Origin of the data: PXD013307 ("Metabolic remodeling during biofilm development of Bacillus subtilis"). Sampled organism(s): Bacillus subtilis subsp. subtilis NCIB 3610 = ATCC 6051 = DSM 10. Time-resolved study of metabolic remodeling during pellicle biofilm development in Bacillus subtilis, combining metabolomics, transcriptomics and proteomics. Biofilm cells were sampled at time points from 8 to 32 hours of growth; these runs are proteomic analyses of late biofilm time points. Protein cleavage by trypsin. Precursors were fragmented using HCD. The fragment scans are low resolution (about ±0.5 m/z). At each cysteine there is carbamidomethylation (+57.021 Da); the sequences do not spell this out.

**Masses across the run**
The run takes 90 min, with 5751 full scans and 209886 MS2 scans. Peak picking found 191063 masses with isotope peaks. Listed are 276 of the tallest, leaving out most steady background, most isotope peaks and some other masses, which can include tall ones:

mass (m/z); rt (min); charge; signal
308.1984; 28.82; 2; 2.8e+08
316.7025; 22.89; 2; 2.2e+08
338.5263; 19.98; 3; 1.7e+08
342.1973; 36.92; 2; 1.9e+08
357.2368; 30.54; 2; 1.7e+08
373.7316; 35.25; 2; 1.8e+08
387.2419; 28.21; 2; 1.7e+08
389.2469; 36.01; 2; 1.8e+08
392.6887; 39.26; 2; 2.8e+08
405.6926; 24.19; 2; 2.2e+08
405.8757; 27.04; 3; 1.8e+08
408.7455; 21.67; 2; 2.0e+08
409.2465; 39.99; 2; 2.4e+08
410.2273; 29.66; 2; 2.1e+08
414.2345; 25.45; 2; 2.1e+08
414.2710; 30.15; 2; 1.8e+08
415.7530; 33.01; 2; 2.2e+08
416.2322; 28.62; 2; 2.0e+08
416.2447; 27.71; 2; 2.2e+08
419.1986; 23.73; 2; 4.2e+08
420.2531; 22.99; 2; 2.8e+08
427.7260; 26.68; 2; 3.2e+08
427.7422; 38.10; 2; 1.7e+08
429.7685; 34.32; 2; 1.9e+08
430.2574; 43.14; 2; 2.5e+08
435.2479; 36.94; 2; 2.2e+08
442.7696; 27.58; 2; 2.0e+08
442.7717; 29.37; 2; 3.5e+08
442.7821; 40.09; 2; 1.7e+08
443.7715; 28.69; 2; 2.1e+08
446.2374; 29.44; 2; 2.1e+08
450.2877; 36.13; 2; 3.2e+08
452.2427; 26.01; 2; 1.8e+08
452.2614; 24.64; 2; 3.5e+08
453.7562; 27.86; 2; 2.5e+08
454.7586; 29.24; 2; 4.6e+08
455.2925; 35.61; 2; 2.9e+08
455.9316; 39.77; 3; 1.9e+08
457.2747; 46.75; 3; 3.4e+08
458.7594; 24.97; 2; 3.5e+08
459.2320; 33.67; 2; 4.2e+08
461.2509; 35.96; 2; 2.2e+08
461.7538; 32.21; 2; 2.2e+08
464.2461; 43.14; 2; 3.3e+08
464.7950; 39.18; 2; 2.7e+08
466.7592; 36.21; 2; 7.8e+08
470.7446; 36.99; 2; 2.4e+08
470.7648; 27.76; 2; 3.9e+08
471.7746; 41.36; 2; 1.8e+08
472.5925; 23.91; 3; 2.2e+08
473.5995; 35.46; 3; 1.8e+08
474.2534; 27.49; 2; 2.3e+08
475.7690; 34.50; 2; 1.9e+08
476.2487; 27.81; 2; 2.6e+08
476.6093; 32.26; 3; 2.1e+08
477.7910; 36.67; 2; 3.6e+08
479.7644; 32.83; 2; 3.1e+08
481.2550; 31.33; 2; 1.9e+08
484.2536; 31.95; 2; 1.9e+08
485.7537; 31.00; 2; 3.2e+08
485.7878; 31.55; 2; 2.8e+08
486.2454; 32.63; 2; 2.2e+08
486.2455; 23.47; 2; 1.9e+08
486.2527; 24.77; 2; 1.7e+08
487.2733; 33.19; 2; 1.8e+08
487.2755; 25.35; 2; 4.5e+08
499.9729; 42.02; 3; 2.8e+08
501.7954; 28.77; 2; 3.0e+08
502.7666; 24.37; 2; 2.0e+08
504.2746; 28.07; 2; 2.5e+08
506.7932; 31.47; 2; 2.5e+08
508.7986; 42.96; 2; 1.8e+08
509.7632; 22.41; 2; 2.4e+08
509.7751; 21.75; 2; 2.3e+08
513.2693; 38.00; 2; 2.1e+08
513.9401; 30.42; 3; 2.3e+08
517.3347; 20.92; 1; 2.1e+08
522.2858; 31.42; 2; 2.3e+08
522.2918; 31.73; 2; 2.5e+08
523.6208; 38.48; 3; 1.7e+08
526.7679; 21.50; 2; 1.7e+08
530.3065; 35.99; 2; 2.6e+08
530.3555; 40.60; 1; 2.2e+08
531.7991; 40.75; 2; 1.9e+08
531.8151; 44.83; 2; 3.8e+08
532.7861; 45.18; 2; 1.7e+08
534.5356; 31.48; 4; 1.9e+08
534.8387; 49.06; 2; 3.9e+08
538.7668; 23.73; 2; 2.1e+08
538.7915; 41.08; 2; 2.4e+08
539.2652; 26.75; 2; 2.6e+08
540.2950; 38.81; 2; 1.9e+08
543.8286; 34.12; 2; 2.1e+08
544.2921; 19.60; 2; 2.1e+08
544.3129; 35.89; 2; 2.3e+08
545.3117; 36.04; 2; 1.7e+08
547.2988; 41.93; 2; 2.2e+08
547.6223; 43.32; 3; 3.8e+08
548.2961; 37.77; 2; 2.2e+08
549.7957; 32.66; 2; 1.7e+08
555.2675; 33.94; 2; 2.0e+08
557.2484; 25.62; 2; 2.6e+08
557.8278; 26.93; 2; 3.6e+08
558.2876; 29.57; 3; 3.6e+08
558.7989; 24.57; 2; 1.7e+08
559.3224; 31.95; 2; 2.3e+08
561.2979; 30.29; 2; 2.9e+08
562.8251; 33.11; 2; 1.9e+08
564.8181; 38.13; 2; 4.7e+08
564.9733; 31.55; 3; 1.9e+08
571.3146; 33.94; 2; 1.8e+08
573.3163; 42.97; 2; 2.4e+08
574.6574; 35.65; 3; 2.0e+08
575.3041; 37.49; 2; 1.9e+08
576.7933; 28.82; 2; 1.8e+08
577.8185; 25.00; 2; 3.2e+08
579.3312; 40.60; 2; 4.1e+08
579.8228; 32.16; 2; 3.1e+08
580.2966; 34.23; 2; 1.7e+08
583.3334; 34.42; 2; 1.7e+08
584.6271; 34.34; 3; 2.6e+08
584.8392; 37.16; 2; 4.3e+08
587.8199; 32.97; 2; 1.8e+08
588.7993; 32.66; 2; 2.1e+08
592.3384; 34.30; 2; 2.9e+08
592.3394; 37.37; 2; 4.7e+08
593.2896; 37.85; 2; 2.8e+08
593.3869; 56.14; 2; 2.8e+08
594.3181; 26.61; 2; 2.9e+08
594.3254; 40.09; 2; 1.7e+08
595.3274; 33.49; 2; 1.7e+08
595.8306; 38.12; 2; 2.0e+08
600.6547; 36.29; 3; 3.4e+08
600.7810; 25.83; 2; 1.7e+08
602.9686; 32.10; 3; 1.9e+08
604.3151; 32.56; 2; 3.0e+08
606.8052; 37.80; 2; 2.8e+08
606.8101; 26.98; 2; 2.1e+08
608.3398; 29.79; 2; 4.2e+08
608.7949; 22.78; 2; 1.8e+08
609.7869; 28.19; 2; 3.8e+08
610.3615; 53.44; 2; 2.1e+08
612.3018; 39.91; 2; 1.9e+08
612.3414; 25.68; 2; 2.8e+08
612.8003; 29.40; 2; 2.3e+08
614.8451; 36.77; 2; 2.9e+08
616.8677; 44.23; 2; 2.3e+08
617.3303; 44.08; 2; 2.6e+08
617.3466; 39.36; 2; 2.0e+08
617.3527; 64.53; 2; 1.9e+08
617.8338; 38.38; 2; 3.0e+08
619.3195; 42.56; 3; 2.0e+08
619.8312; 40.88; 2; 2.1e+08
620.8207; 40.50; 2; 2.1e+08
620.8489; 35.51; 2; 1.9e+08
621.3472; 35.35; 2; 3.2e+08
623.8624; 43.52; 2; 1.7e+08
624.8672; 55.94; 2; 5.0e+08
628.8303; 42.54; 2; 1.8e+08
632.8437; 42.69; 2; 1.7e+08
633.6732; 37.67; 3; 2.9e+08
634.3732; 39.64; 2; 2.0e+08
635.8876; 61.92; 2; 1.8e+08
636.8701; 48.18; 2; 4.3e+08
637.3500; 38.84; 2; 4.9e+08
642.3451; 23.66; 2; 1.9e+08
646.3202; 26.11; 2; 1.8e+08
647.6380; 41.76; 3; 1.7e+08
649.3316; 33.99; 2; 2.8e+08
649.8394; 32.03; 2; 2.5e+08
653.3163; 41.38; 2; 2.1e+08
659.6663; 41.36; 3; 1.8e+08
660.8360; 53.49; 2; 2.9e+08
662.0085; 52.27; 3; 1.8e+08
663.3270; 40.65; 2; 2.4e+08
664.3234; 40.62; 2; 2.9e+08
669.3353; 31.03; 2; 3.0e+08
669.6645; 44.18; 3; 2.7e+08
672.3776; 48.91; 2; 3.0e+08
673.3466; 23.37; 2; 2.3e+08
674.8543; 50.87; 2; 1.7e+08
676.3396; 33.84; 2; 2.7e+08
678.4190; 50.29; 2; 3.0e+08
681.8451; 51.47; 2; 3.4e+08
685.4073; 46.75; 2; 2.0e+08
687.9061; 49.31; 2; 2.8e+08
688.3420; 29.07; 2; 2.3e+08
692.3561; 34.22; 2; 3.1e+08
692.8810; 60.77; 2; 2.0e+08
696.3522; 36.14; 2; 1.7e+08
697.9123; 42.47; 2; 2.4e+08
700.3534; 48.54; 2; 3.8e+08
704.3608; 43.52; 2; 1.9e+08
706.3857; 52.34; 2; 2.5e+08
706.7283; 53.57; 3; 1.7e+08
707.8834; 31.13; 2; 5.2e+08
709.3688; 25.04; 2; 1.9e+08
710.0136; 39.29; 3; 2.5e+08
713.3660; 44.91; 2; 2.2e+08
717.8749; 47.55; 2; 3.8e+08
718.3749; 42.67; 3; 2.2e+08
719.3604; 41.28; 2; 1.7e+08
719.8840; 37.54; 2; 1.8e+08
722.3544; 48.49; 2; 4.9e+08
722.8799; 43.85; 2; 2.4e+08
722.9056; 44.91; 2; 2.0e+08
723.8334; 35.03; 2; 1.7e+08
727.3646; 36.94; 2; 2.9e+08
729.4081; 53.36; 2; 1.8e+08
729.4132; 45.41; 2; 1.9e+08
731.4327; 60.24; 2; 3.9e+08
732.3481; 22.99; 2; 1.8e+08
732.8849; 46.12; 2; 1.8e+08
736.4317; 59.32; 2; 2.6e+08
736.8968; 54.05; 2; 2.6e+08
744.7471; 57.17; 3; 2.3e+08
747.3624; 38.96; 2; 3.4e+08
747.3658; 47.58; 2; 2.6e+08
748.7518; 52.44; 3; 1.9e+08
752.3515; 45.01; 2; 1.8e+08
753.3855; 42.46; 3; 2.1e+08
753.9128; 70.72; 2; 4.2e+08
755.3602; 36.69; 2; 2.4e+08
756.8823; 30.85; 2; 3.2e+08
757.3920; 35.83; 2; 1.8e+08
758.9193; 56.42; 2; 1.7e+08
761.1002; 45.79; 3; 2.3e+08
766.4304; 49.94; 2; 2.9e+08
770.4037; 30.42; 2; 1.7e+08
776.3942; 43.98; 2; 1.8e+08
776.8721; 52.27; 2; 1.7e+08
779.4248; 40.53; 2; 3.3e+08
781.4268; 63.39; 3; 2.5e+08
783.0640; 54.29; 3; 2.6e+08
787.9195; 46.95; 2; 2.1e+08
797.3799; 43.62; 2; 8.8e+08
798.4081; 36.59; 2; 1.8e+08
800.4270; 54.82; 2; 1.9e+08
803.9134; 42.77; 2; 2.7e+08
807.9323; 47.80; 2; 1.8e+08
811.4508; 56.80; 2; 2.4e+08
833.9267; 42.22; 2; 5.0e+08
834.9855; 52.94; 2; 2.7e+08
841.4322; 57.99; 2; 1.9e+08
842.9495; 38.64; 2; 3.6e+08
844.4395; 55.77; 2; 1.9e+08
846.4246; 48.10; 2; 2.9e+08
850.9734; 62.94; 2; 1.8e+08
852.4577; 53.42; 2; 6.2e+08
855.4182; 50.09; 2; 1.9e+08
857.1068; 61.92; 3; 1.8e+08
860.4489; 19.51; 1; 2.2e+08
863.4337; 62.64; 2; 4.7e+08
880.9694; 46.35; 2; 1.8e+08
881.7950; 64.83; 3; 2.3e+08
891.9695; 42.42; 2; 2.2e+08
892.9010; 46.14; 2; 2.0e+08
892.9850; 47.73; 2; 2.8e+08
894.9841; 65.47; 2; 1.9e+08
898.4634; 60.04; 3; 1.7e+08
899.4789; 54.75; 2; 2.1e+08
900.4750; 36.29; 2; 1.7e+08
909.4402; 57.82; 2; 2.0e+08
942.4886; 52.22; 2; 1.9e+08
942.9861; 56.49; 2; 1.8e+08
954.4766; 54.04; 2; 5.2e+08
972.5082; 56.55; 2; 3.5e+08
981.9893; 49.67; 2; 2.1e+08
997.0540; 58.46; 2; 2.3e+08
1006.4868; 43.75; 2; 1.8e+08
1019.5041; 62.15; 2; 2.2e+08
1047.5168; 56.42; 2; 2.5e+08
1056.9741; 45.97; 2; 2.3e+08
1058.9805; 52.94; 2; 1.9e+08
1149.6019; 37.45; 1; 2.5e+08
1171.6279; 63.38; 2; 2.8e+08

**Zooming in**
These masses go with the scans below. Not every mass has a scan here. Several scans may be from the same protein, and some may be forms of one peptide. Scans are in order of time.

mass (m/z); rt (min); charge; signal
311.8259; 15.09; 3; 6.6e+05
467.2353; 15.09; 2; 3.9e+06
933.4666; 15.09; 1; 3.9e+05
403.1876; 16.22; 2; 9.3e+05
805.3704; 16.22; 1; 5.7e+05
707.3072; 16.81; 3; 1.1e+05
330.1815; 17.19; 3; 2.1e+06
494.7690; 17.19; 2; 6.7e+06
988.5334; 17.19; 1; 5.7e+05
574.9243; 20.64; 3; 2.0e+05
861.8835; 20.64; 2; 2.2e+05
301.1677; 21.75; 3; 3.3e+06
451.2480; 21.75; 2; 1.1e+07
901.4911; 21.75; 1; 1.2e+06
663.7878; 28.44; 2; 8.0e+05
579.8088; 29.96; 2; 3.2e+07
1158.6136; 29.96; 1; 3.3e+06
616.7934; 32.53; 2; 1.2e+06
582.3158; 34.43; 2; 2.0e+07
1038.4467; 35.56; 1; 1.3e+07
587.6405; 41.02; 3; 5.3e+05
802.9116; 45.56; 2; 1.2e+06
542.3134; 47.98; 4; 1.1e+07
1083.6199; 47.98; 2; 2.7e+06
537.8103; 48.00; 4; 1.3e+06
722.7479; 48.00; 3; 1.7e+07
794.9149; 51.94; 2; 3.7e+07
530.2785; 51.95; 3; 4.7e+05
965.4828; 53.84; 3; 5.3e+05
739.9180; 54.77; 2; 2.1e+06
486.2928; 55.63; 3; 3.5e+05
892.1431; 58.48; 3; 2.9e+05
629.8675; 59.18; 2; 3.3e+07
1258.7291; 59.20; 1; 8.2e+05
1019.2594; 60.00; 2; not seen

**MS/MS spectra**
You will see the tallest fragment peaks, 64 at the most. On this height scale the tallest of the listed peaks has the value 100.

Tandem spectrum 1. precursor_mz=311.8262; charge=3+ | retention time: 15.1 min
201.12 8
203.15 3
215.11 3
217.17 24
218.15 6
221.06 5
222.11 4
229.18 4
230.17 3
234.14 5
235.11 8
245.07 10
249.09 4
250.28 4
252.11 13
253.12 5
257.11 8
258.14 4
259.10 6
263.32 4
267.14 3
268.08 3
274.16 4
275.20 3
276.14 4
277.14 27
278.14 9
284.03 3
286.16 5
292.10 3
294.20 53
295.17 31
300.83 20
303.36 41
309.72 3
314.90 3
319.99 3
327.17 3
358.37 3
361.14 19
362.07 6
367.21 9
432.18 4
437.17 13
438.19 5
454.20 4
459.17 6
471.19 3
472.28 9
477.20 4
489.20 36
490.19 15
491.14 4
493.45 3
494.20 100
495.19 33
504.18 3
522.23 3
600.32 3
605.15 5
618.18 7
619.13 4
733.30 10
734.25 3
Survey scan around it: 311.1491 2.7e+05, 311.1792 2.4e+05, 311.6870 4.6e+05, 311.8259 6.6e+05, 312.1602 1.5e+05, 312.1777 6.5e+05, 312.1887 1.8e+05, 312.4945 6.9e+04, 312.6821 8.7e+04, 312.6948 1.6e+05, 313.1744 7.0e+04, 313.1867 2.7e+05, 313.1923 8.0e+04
Hits:
#1 SLDEGERK (0.98)
Identified fragments:
- 303.36: y2
- 432.18: y3
- 489.20: y4
- 245.07: y4++
- 733.30: y6
- 367.21: y6++
- 201.12: b2
- 252.11: b5++
- 286.16: y2-NH3
- 300.83: y5-H2O++
- 490.19: y4 isotope
- 734.25: y6 isotope

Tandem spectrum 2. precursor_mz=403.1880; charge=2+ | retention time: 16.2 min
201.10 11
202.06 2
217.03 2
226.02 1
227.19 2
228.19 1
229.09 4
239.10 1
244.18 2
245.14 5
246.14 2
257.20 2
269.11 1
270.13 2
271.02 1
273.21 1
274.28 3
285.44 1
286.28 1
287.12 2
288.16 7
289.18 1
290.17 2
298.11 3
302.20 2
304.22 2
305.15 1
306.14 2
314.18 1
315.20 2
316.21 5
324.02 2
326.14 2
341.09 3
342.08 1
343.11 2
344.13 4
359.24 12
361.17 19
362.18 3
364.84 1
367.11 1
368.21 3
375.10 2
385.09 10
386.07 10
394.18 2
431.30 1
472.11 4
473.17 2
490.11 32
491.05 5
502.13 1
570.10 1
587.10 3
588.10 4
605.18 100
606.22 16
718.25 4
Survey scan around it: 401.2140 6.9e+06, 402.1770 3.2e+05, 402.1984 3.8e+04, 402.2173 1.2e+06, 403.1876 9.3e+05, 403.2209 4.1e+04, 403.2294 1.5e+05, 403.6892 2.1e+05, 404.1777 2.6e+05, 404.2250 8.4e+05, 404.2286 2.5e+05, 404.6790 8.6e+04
Relative to scan 1, this peptide measures about 128.10 Da lighter. Shared peaks include scan 1's b2. Moved by the same mass: scan 1's y4 to 361.17 (y3 here), y6 to 605.18 (y5 here).
Hits:
#1 SLDEGER (0.99)
Identified fragments:
- 361.17: y3
- 490.11: y4
- 605.18: y5
- 718.25: y6
- 201.10: b2
- 316.21: b3
- 287.12: y2-NH3
- 344.13: y3-NH3
- 472.11: y4-H2O
- 588.10: y5-NH3
- 298.11: b3-H2O
- 288.16: a3
- 394.18: precursor-H2O++
- 362.18: y3 isotope
- 491.05: y4 isotope
- 606.22: y5 isotope

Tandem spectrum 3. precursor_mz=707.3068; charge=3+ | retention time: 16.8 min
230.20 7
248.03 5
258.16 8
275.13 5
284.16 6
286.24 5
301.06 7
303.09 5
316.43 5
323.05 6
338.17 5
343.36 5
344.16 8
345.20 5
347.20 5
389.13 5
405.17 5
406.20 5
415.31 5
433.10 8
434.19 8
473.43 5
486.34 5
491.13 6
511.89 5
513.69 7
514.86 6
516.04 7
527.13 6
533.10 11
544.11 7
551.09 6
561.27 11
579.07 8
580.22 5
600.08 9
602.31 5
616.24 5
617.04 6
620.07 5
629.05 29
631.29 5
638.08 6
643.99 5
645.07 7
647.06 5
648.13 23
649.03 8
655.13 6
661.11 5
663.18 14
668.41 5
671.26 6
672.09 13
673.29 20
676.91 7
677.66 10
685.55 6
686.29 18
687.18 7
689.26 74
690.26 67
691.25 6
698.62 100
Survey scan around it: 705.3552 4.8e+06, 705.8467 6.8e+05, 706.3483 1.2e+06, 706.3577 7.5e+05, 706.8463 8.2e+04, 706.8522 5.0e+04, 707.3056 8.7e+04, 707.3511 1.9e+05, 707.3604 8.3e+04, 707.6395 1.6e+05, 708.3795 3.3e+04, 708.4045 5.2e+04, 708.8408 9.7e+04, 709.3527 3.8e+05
Hits:
#1 QGDNEQLNDADSGDQKEEK (0.90)
Identified fragments:
- 405.17: y3
- 533.10: y4
- 301.06: b3
- 544.11: b5
- 672.09: b6

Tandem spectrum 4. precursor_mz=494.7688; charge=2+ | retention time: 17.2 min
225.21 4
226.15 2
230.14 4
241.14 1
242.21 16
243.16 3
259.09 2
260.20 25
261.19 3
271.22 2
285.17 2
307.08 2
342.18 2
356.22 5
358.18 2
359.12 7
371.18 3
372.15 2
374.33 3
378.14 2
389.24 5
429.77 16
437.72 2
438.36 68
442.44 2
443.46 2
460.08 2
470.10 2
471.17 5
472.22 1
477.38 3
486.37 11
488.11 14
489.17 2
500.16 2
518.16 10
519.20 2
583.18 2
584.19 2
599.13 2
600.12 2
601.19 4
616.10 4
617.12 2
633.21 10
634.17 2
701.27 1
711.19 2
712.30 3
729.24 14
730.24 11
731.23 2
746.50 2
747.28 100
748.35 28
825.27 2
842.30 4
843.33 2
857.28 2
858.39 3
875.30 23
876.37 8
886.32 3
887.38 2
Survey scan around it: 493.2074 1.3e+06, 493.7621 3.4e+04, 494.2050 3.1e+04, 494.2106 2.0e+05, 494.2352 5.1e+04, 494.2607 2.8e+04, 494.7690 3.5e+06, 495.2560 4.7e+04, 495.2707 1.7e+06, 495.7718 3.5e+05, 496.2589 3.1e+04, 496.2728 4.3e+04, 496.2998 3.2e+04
Hits:
#1 IKNDEELK (0.99)
Identified fragments:
- 260.20: y2
- 389.24: y3
- 518.16: y4
- 633.21: y5
- 747.28: y6
- 875.30: y7
- 438.36: y7++
- 242.21: b2
- 356.22: b3
- 471.17: b4
- 729.24: b6
- 842.30: b7
- 371.18: y3-H2O
- 500.16: y4-H2O
- 858.39: y7-NH3
- 225.21: b2-NH3
- 712.30: b6-NH3
- 472.22: b4 isotope
- 519.20: y4 isotope
- 634.17: y5 isotope
- 748.35: y6 isotope
- 843.33: b7 isotope
- 876.37: y7 isotope

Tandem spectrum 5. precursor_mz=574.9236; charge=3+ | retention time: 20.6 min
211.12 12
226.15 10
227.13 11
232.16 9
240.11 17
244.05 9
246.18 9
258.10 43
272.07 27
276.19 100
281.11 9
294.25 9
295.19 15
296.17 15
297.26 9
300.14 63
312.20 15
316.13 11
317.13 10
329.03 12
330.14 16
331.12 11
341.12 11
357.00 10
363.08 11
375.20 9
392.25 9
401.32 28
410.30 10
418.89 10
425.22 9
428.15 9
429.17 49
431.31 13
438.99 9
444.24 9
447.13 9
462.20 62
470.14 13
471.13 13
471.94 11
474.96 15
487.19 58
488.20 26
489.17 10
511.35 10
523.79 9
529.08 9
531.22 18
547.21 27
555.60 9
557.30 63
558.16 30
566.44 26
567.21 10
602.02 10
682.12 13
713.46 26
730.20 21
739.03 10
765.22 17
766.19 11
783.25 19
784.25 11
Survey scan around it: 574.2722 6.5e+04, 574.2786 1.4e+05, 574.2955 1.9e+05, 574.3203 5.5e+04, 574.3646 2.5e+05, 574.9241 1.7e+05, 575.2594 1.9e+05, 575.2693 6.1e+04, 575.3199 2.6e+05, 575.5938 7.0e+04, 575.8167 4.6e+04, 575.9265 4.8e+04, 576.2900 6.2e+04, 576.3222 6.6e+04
Hits:
#1 DGDHEQTPIQDPQDK (0.90)
Identified fragments:
- 487.19: y4
- 730.20: y6
- 425.22: b4
- 682.12: b6
- 783.25: b7
- 392.25: b7++
- 488.20: y4 isotope
- 784.25: b7 isotope

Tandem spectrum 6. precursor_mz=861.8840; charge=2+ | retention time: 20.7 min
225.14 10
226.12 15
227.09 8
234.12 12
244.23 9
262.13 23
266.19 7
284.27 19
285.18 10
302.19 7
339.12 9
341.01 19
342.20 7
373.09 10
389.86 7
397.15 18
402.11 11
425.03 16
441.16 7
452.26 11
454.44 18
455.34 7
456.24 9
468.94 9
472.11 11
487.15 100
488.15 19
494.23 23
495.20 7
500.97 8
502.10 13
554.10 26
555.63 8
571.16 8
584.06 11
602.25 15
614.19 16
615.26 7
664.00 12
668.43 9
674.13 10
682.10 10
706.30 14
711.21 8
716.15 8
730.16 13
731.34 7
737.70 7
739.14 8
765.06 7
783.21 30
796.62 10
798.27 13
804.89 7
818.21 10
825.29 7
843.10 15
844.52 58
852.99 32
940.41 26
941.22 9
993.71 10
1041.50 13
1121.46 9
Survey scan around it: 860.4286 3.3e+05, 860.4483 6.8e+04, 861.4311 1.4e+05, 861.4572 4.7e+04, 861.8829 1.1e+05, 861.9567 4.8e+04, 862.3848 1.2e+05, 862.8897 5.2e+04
The same neutral mass as scan 5, at another charge and at about the same time. Shared peaks include scan 5's b4, b6, b7, y4 and y6.
Hits:
#1 DGDHEQTPIQDPQDK (0.99)
Identified fragments:
- 262.13: y2
- 487.15: y4
- 602.25: y5
- 730.16: y6
- 940.41: y8
- 1041.50: y9
- 425.03: b4
- 554.10: b5
- 682.10: b6
- 783.21: b7
- 1121.46: b10
- 373.09: y3-NH3
- 825.29: y7-H2O
- 765.06: b7-H2O
- 397.15: a4
- 852.99: precursor-H2O++
- 488.15: y4 isotope
- 731.34: y6 isotope
- 941.22: y8 isotope

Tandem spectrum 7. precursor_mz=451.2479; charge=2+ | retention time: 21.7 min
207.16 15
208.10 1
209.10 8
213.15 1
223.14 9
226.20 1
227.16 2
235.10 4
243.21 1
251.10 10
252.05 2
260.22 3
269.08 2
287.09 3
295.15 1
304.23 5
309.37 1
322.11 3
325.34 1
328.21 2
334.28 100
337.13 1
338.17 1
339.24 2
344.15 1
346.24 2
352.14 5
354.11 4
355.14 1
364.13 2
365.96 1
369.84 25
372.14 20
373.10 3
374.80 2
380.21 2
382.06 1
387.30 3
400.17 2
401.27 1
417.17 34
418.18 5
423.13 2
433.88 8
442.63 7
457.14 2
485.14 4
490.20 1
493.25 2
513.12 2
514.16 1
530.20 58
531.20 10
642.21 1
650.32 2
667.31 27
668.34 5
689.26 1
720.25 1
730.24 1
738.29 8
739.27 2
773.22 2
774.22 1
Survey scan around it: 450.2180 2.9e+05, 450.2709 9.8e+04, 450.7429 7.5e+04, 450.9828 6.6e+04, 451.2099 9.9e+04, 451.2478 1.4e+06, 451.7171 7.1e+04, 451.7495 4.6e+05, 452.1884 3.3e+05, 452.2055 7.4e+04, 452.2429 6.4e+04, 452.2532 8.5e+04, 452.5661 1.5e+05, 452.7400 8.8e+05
Hits:
#1 YAHLIER (0.99)
Identified fragments:
- 304.23: y2
- 417.17: y3
- 530.20: y4
- 667.31: y5
- 334.28: y5++
- 738.29: y6
- 369.84: y6++
- 235.10: b2
- 372.14: b3
- 485.14: b4
- 287.09: y2-NH3
- 354.11: b3-H2O
- 207.16: a2
- 355.14: b3-H2O isotope
- 373.10: b3 isotope
- 418.18: y3 isotope
- 531.20: y4 isotope
- 668.34: y5 isotope
- 739.27: y6 isotope

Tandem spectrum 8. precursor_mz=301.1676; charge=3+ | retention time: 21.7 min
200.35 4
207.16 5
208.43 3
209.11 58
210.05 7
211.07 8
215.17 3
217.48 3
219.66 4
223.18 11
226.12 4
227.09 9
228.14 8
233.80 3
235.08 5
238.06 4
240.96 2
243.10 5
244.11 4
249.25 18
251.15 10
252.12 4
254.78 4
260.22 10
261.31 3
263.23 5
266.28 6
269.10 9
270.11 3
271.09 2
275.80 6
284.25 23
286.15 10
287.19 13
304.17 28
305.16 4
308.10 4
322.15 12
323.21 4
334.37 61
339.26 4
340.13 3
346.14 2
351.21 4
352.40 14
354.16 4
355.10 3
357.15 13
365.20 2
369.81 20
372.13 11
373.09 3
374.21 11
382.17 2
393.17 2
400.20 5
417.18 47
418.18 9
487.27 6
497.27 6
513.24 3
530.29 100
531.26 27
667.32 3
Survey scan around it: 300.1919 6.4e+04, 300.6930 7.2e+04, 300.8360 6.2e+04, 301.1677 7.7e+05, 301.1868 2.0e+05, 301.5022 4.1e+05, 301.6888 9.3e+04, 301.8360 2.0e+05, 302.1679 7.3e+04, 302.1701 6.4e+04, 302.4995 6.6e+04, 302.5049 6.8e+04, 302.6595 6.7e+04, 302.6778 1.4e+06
Same neutral mass as scan 7, in a different charge state and at about the same time. Shared peaks include that scan's b2, b3, y2, y3, y4, y5, y5++ and y6++.
Hits:
#1 YAHLIER (0.99)
Identified fragments:
- 304.17: y2
- 417.18: y3
- 209.11: y3++
- 530.29: y4
- 667.32: y5
- 334.37: y5++
- 369.81: y6++
- 235.08: b2
- 372.13: b3
- 286.15: y2-H2O
- 287.19: y2-NH3
- 373.09: b3 isotope
- 418.18: y3 isotope
- 531.26: y4 isotope

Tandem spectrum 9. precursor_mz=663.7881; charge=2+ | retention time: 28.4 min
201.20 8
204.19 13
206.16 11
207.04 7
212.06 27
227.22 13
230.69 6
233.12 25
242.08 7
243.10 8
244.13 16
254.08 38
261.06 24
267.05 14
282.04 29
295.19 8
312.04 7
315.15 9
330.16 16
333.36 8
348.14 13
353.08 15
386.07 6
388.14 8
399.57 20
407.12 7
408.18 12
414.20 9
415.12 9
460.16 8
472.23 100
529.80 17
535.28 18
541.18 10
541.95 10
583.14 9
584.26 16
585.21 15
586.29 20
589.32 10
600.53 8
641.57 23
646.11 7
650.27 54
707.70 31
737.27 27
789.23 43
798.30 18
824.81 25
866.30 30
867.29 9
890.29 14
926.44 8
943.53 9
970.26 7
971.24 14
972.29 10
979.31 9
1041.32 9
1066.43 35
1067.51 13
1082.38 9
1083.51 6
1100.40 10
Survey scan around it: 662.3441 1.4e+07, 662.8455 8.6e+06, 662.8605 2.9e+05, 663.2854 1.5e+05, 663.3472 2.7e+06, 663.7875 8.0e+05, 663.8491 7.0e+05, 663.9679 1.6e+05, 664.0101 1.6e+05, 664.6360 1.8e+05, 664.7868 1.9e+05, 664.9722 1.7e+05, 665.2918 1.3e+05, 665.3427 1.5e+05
Hits:
#1 MESLESDMQTR (0.99)
Identified fragments:
- 535.28: y4
- 650.27: y5
- 737.27: y6
- 866.30: y7
- 979.31: y8
- 1066.43: y9
- 261.06: b2
- 348.14: b3
- 386.07: y3-H2O
- 243.10: b2-H2O
- 330.16: b3-H2O
- 233.12: a2
- 867.29: y7 isotope
- 1067.51: y9 isotope

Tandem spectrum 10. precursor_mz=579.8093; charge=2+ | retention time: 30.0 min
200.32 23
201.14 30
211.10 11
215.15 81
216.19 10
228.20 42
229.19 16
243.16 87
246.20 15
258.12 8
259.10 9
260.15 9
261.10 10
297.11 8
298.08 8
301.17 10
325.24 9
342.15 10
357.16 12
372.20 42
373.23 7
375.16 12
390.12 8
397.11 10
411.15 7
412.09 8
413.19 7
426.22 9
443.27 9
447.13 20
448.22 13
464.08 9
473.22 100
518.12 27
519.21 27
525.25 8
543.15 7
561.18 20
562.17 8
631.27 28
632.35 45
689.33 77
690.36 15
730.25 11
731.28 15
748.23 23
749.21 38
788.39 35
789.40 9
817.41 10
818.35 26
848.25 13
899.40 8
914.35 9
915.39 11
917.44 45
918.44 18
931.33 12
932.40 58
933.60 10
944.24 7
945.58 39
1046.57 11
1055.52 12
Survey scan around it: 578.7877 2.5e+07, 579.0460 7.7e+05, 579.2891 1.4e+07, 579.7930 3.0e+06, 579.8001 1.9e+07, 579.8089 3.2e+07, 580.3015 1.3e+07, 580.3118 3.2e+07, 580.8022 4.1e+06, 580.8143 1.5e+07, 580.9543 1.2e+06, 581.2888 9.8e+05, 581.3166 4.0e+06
Hits:
#1 NLNSVLAGNEK (0.99)
Identified fragments:
- 390.12: y3
- 447.13: y4
- 518.12: y5
- 631.27: y6
- 730.25: y7
- 817.41: y8
- 931.33: y9
- 228.20: b2
- 342.15: b3
- 258.12: y2-H2O
- 259.10: y2-NH3
- 914.35: y9-NH3
- 211.10: b2-NH3
- 325.24: b3-NH3
- 411.15: b4-H2O
- 412.09: b4-NH3

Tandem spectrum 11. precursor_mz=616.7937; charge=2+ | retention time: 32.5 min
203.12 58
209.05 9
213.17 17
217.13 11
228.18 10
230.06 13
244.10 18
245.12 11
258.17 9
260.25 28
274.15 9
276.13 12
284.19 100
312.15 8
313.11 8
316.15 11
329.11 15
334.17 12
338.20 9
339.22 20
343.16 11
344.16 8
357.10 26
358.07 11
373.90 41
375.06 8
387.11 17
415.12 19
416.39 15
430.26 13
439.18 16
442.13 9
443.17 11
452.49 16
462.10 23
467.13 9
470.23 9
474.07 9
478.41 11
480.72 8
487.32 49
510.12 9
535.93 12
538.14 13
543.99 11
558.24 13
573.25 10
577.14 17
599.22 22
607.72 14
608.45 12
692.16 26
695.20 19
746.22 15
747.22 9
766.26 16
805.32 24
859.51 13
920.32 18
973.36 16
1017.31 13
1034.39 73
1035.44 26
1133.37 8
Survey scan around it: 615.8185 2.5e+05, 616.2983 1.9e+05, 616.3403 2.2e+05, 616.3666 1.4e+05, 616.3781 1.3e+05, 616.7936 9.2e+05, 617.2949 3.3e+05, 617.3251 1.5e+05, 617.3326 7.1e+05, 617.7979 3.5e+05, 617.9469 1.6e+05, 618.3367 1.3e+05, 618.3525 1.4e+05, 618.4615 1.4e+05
Hits:
#1 VVNDIDDWEK (0.99)
Identified fragments:
- 276.13: y2
- 462.10: y3
- 577.14: y4
- 692.16: y5
- 805.32: y6
- 920.32: y7
- 1034.39: y8
- 1133.37: y9
- 313.11: b3
- 1017.31: y8-NH3
- 607.72: precursor-H2O++
- 1035.44: y8 isotope

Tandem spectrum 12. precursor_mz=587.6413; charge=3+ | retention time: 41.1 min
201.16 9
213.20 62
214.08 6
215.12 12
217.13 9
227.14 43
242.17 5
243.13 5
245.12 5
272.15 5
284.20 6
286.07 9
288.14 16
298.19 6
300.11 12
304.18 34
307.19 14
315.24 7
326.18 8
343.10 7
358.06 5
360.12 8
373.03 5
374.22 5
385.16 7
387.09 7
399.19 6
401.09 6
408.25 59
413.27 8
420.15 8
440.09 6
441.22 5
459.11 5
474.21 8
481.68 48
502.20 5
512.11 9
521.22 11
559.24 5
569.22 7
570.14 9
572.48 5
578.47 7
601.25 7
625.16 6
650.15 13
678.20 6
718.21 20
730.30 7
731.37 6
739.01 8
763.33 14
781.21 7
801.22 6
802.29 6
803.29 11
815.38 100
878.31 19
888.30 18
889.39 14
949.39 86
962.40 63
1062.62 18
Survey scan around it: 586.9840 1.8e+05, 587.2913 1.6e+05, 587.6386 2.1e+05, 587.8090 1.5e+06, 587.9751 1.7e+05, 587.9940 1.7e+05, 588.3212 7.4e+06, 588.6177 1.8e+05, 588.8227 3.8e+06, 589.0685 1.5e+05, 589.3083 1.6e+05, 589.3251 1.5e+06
Hits: no peptide assigned

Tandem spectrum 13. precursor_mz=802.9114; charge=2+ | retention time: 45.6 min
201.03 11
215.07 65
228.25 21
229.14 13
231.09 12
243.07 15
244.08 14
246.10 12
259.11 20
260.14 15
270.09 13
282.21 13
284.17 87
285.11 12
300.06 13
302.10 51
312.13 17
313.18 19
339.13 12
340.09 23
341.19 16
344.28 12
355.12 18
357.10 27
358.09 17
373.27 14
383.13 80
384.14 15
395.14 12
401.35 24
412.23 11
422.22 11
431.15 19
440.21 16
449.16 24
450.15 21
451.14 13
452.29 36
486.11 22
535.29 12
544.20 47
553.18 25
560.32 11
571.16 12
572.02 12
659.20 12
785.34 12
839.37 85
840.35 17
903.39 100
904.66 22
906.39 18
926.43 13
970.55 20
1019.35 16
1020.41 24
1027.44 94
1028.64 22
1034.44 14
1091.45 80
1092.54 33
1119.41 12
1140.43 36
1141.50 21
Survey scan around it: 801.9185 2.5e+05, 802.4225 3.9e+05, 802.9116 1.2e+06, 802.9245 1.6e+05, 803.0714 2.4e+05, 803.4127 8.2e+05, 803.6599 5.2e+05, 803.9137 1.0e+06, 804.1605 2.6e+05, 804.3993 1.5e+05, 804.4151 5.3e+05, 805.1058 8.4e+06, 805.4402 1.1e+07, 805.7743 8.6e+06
Hits:
#1 TISVIGMPM(+15.99)DLGQAR (0.99)
Identified fragments:
- 246.10: y2
- 431.15: y4
- 544.20: y5
- 659.20: y6
- 903.39: y8
- 452.29: y8++
- 1034.44: y9
- 1091.45: y10
- 215.07: b2
- 302.10: b3
- 571.16: b6
- 357.10: y3-NH3
- 284.17: b3-H2O
- 383.13: b4-H2O
- 553.18: b6-H2O
- 373.27: a4
- 384.14: b4-H2O isotope
- 1092.54: y10 isotope

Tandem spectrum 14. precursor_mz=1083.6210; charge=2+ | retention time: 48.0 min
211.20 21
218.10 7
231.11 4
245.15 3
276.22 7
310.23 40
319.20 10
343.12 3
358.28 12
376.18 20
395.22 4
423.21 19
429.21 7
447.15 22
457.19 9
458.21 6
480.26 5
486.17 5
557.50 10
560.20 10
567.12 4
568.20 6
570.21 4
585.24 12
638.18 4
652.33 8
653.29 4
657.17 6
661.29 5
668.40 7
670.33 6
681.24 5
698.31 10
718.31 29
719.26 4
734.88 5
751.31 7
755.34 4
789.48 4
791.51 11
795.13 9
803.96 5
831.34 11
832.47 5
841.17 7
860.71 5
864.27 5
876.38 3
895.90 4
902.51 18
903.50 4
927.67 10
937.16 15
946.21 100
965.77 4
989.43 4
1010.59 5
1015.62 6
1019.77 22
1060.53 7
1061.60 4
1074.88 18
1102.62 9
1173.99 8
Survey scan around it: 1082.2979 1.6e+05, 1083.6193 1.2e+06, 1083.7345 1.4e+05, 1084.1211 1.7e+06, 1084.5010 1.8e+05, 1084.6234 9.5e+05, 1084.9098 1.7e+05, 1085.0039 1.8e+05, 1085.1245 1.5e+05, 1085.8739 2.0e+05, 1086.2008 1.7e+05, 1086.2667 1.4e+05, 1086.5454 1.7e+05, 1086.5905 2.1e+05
Hits:
#1 KFPLVLGGDHSIAIGTLAGTAK (0.99)
Identified fragments:
- 218.10: y2
- 319.20: y3
- 376.18: y4
- 447.15: y5
- 560.20: y6
- 661.29: y7
- 718.31: y8
- 831.34: y9
- 902.51: y10
- 1015.62: y11
- 1102.62: y12
- 734.88: y16++
- 791.51: y17++
- 946.21: y20++
- 1019.77: y21++
- 276.22: b2
- 486.17: b4
- 585.24: b5
- 698.31: b6
- 755.34: b7
- 927.67: b9
- 429.21: y5-H2O
- 937.16: y20-H2O++
- 568.20: b5-NH3
- 681.24: b6-NH3
- 670.33: a6
- 719.26: y8 isotope
- 832.47: y9 isotope
- 903.50: y10 isotope

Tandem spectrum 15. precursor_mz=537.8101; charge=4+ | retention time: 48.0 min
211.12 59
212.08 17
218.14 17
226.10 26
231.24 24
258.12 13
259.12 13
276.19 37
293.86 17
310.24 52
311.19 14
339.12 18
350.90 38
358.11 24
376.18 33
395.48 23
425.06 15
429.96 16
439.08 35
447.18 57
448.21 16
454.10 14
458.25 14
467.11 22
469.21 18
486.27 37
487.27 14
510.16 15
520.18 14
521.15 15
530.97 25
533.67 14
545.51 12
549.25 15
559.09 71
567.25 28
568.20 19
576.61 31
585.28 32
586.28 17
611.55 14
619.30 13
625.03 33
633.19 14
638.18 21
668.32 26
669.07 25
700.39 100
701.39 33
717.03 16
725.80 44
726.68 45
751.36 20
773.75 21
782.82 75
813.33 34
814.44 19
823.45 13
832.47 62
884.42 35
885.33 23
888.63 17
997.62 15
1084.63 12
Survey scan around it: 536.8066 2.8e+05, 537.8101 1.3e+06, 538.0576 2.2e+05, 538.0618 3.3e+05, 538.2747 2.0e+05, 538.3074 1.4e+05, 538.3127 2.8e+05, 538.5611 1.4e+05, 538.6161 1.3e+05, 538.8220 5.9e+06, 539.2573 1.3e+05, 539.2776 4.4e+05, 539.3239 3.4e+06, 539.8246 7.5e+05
Relative to scan 14, the neutral mass is about 18.02 Da lighter. Recurring here: scan 14's b2, b4, b5, y2, y4 and y5. Moved by the same mass: scan 14's y8 to 700.39, y9 to 813.33, y10 to 884.42, y11 to 997.62, y12 to 1084.63.
Hits:
#1 KFPLVLGGDHSIAIGT(-18.01)LAGTAK (0.85)
#2 other (0.15)
Identified fragments:
- 218.14: y2
- 376.18: y4
- 447.18: y5
- 700.39: y8
- 350.90: y8++
- 813.33: y9
- 884.42: y10
- 997.62: y11
- 1084.63: y12
- 611.55: y13++
- 669.07: y14++
- 725.80: y16++
- 782.82: y17++
- 888.63: y19++
- 625.03: y20+++
- 276.19: b2
- 486.27: b4
- 585.28: b5
- 576.61: b11++
- 258.12: b2-H2O
- 469.21: b4-NH3
- 458.25: a4
- 567.25: b11-H2O++ or b5-H2O
- 448.21: y5 isotope
- 487.27: b4 isotope
- 701.39: y8 isotope
- 814.44: y9 isotope
- 885.33: y10 isotope

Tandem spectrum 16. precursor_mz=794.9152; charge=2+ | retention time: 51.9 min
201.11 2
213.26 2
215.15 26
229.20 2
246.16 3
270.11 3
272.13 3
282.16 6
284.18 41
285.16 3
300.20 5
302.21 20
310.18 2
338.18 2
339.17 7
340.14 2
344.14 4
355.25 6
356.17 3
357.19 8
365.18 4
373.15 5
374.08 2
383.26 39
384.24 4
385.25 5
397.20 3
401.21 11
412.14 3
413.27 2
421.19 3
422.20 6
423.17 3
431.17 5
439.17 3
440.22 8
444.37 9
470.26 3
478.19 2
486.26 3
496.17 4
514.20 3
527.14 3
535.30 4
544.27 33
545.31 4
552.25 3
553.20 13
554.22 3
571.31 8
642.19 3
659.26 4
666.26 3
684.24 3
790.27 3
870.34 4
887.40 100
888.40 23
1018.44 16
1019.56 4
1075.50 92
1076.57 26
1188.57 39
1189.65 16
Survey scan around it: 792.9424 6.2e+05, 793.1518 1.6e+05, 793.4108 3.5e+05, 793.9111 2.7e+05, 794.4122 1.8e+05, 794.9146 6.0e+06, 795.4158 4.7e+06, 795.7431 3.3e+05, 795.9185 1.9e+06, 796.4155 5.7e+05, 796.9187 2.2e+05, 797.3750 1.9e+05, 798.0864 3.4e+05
Relative to scan 13, this peptide measures about 15.99 Da lighter. The peaks in common include scan 13's b2, b3, b6, y2, y4, y5 and y6. Shifted by that mass, divided by the ion's charge: that scan's y8 to 887.40, y8++ to 444.37, y9 to 1018.44, y10 to 1075.50.
Hits:
#1 TISVIGMPMDLGQAR (0.99)
Identified fragments:
- 246.16: y2
- 431.17: y4
- 544.27: y5
- 659.26: y6
- 790.27: y7
- 887.40: y8
- 444.37: y8++
- 1018.44: y9
- 1075.50: y10
- 1188.57: y11
- 215.15: b2
- 302.21: b3
- 401.21: b4
- 514.20: b5
- 571.31: b6
- 229.20: y2-NH3
- 357.19: y3-NH3
- 870.34: y8-NH3
- 284.18: b3-H2O
- 383.26: b4-H2O
- 553.20: b6-H2O
- 373.15: a4
- 486.26: a5
- 384.24: b4-H2O isotope
- 545.31: y5 isotope
- 554.22: b6-H2O isotope
- 888.40: y8 isotope
- 1019.56: y9 isotope
- 1076.57: y10 isotope
- 1189.65: y11 isotope

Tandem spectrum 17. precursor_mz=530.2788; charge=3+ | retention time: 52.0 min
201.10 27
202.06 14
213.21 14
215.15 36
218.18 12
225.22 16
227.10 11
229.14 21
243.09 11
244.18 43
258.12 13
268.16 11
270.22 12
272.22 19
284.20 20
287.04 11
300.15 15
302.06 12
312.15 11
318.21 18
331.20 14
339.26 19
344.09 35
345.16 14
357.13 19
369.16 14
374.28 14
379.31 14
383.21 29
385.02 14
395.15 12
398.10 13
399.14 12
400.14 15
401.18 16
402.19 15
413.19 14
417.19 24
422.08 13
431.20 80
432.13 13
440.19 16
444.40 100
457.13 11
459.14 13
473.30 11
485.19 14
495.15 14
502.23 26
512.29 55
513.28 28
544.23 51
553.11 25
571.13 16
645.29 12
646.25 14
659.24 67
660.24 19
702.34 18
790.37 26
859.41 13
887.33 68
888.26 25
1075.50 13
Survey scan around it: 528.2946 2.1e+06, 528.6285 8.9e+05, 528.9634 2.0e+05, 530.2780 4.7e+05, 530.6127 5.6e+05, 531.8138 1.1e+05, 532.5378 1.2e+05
The same neutral mass as scan 16, at another charge and at about the same time. Recurring here: scan 16's b4, y4, y5, y6, y7, y8, y8++ and y10.
Hits:
#1 TISVIGMPMDLGQAR (0.99)
Identified fragments:
- 374.28: y3
- 431.20: y4
- 544.23: y5
- 659.24: y6
- 790.37: y7
- 887.33: y8
- 444.40: y8++
- 1075.50: y10
- 215.15: b2
- 302.06: b3
- 401.18: b4
- 702.34: b7
- 400.14: b8++
- 357.13: y3-NH3
- 413.19: y4-H2O
- 284.20: b3-H2O
- 383.21: b4-H2O
- 432.13: y4 isotope
- 660.24: y6 isotope
- 888.26: y8 isotope

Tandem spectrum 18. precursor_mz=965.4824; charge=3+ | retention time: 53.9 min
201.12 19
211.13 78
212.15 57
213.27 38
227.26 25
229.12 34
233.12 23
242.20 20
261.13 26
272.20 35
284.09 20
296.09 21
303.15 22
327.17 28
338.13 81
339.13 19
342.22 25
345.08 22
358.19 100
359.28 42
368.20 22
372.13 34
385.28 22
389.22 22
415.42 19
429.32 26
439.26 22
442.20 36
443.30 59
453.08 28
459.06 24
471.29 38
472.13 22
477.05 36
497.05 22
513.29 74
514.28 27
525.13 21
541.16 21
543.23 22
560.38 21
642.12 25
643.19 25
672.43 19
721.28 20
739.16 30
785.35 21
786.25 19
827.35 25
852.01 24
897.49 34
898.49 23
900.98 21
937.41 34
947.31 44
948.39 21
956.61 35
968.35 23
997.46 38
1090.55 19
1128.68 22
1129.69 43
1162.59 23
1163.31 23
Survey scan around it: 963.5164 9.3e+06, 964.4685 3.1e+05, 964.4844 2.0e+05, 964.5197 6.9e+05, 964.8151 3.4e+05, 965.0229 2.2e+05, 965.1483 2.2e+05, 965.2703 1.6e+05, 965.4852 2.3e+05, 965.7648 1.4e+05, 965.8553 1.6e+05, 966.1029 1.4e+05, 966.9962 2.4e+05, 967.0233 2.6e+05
Hits: no peptide assigned

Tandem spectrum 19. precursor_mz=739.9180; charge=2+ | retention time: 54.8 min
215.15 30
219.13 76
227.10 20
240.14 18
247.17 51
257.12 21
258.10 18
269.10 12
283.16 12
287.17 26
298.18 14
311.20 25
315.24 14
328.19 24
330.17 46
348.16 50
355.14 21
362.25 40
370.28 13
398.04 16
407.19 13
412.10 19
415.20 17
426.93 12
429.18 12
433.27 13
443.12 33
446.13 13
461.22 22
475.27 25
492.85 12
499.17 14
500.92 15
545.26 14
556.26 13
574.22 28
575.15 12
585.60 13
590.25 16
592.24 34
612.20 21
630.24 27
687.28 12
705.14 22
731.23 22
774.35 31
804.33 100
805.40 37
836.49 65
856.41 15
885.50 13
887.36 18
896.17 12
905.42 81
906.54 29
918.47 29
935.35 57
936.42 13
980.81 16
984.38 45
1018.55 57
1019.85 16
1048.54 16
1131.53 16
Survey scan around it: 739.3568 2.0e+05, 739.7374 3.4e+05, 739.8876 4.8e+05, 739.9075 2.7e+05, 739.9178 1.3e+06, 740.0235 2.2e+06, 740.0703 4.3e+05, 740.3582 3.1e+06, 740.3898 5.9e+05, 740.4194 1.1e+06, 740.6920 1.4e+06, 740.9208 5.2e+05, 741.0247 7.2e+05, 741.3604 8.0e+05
Hits:
#1 FVTLLTPDGQFLK (0.99)
Identified fragments:
- 407.19: y3
- 592.24: y5
- 804.33: y7
- 905.42: y8
- 1018.55: y9
- 1131.53: y10
- 247.17: b2
- 348.16: b3
- 461.22: b4
- 574.22: b5
- 887.36: b8
- 330.17: b3-H2O
- 443.12: b4-H2O
- 556.26: b5-H2O
- 219.13: a2
- 433.27: a4
- 575.15: b5 isotope
- 805.40: y7 isotope
- 906.54: y8 isotope

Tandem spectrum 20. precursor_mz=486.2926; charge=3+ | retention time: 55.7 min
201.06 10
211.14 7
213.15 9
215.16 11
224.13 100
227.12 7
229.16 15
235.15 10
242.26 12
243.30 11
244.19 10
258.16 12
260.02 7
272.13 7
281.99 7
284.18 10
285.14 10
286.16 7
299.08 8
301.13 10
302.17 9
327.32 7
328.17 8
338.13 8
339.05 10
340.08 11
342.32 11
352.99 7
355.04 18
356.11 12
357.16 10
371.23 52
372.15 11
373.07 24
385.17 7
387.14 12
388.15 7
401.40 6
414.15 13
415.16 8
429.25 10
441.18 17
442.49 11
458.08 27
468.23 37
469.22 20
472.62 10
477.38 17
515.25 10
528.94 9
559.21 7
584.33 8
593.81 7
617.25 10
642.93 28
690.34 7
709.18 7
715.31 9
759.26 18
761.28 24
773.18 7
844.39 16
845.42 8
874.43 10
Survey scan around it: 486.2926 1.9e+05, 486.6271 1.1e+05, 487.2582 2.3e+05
Hits:
#1 TAVELVESLLGK(+70.04)K (0.25)
#2 TAVELVESLLGKK(+70.04) (0.10)
#3 other (0.65)
Localization is not certain.
Identified fragments under the best match:
- 515.25: y4
- 715.31: y6
- 844.39: y7
- 472.62: y8++
- 642.93: y11++
- 272.13: b3
- 401.40: b4
- 371.23: b7++
- 327.32: y2-H2O
- 328.17: y2-NH3
- 385.17: y3-NH3
- 845.42: y7 isotope

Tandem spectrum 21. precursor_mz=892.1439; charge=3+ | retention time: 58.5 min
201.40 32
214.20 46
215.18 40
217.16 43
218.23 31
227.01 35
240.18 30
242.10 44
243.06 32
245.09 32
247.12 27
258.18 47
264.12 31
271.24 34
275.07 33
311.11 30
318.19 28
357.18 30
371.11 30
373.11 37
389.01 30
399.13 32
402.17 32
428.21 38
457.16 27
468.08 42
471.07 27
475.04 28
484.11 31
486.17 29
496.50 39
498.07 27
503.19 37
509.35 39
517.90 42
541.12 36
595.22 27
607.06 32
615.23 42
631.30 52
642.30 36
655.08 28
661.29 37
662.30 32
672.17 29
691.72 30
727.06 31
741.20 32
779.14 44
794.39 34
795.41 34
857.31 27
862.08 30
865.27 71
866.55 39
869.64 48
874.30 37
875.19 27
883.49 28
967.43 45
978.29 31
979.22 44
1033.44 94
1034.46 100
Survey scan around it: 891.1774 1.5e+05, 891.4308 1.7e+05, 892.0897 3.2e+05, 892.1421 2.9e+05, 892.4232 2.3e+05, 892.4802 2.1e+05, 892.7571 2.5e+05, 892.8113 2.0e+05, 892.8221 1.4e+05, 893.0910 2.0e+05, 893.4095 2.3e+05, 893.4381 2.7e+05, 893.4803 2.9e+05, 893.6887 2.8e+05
Hits: no reliable match

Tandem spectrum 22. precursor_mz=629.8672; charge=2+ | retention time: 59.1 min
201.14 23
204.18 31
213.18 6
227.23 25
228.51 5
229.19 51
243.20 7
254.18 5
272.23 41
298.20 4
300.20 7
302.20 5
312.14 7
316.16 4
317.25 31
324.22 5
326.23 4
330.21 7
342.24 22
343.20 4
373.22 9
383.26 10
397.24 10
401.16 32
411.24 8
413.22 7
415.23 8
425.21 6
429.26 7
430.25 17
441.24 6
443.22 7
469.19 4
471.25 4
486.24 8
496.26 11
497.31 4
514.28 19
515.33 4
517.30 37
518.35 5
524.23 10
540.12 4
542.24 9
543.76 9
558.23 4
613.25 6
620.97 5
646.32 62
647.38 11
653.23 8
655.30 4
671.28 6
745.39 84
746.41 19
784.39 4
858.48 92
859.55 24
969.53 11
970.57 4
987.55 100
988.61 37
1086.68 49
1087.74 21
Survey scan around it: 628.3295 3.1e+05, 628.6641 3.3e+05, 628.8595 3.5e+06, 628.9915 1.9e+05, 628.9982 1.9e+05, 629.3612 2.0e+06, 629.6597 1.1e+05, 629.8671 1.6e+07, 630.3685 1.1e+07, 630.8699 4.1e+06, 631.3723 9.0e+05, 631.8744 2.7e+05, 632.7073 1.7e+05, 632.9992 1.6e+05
Hits:
#1 TAVELVESLLGK (0.99)
Identified fragments:
- 204.18: y2
- 317.25: y3
- 430.25: y4
- 517.30: y5
- 646.32: y6
- 745.39: y7
- 858.48: y8
- 987.55: y9
- 1086.68: y10
- 543.76: y10++
- 272.23: b3
- 401.16: b4
- 514.28: b5
- 613.25: b6
- 300.20: y3-NH3
- 413.22: y4-NH3
- 969.53: y9-H2O
- 254.18: b3-H2O
- 383.26: b4-H2O
- 496.26: b5-H2O
- 486.24: a5
- 373.22: a4 or y7++
- 620.97: precursor-H2O++
- 497.31: b5-H2O isotope
- 515.33: b5 isotope
- 518.35: y5 isotope
- 647.38: y6 isotope
- 746.41: y7 isotope
- 859.55: y8 isotope
- 988.61: y9 isotope
- 1087.74: y10 isotope

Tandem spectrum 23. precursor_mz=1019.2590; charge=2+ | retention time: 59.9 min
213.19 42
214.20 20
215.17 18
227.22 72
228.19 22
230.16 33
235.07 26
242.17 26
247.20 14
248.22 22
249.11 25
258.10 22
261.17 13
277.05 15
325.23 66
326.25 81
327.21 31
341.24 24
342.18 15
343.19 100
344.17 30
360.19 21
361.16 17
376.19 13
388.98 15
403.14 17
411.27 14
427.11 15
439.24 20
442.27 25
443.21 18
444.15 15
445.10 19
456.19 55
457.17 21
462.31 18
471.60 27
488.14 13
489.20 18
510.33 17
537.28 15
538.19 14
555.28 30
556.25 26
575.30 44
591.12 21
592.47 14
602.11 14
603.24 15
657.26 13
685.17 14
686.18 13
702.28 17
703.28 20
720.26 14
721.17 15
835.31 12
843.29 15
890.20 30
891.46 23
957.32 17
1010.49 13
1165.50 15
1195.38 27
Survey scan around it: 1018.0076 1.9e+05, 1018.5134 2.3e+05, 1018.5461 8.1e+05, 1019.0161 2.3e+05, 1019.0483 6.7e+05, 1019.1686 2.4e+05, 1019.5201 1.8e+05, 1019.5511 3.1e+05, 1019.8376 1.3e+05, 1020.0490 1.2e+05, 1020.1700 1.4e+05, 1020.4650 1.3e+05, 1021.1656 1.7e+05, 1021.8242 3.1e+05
Hits: unidentified

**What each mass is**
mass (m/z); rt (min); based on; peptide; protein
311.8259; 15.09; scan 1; SLDEGERK; rocF
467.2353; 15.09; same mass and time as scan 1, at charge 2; SLDEGERK; rocF
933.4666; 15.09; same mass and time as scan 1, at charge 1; SLDEGERK; rocF
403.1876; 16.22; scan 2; SLDEGER; rocF
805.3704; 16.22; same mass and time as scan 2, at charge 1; SLDEGER; rocF
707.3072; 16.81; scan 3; QGDNEQLNDADSGDQKEEK; rsgI
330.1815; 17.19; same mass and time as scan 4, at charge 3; IKNDEELK; rocF
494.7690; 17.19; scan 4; IKNDEELK; rocF
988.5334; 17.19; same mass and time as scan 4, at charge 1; IKNDEELK; rocF
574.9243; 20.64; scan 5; DGDHEQTPIQDPQDK; rsgI
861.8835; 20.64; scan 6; DGDHEQTPIQDPQDK; rsgI
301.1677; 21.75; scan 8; YAHLIER; rocF
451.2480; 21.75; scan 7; YAHLIER; rocF
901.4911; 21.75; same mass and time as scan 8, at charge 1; YAHLIER; rocF
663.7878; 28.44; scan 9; MESLESDMQTR; rsgI
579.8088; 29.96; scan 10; NLNSVLAGNEK; rocF
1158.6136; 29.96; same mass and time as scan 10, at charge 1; NLNSVLAGNEK; rocF
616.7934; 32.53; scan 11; VVNDIDDWEK; rsgI
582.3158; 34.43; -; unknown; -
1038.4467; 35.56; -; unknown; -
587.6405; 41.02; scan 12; unknown; -
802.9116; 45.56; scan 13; TISVIGMPM(+15.99)DLGQAR; rocF
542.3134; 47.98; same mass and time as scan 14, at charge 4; KFPLVLGGDHSIAIGTLAGTAK; rocF
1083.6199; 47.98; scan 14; KFPLVLGGDHSIAIGTLAGTAK; rocF
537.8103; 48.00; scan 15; KFPLVLGGDHSIAIGT(-18.01)LAGTAK; rocF
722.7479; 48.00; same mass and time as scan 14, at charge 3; KFPLVLGGDHSIAIGTLAGTAK; rocF
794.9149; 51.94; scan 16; TISVIGMPMDLGQAR; rocF
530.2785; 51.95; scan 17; TISVIGMPMDLGQAR; rocF
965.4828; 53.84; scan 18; unknown; -
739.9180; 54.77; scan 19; FVTLLTPDGQFLK; rsgI
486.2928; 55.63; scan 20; TAVELVESLLGK(+70.04)K (only a guess); rocF, if the peptide is right
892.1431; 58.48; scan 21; unknown; -
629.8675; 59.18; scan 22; TAVELVESLLGK; rocF
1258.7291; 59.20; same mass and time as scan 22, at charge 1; TAVELVESLLGK; rocF
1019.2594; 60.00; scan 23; unknown; -

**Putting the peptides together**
- Scans 1, 2, 4, 7, 8, 10, 13, 14, 15, 16, 17 and 22: 8 peptides of Arginase (rocF, P39138). These scans cover residues 4-18, 30-36, 57-75, 88-109, 174-181 and 282-293 of its 296 residues. Scan 20 may belong here too.
- Scans 3, 5, 6, 9, 11 and 19: 5 peptides of Anti-sigma-I factor RsgI (rsgI, O31655). These scans cover residues 13-25, 123-132, 193-203, 261-279 and 305-319 of its 381 residues.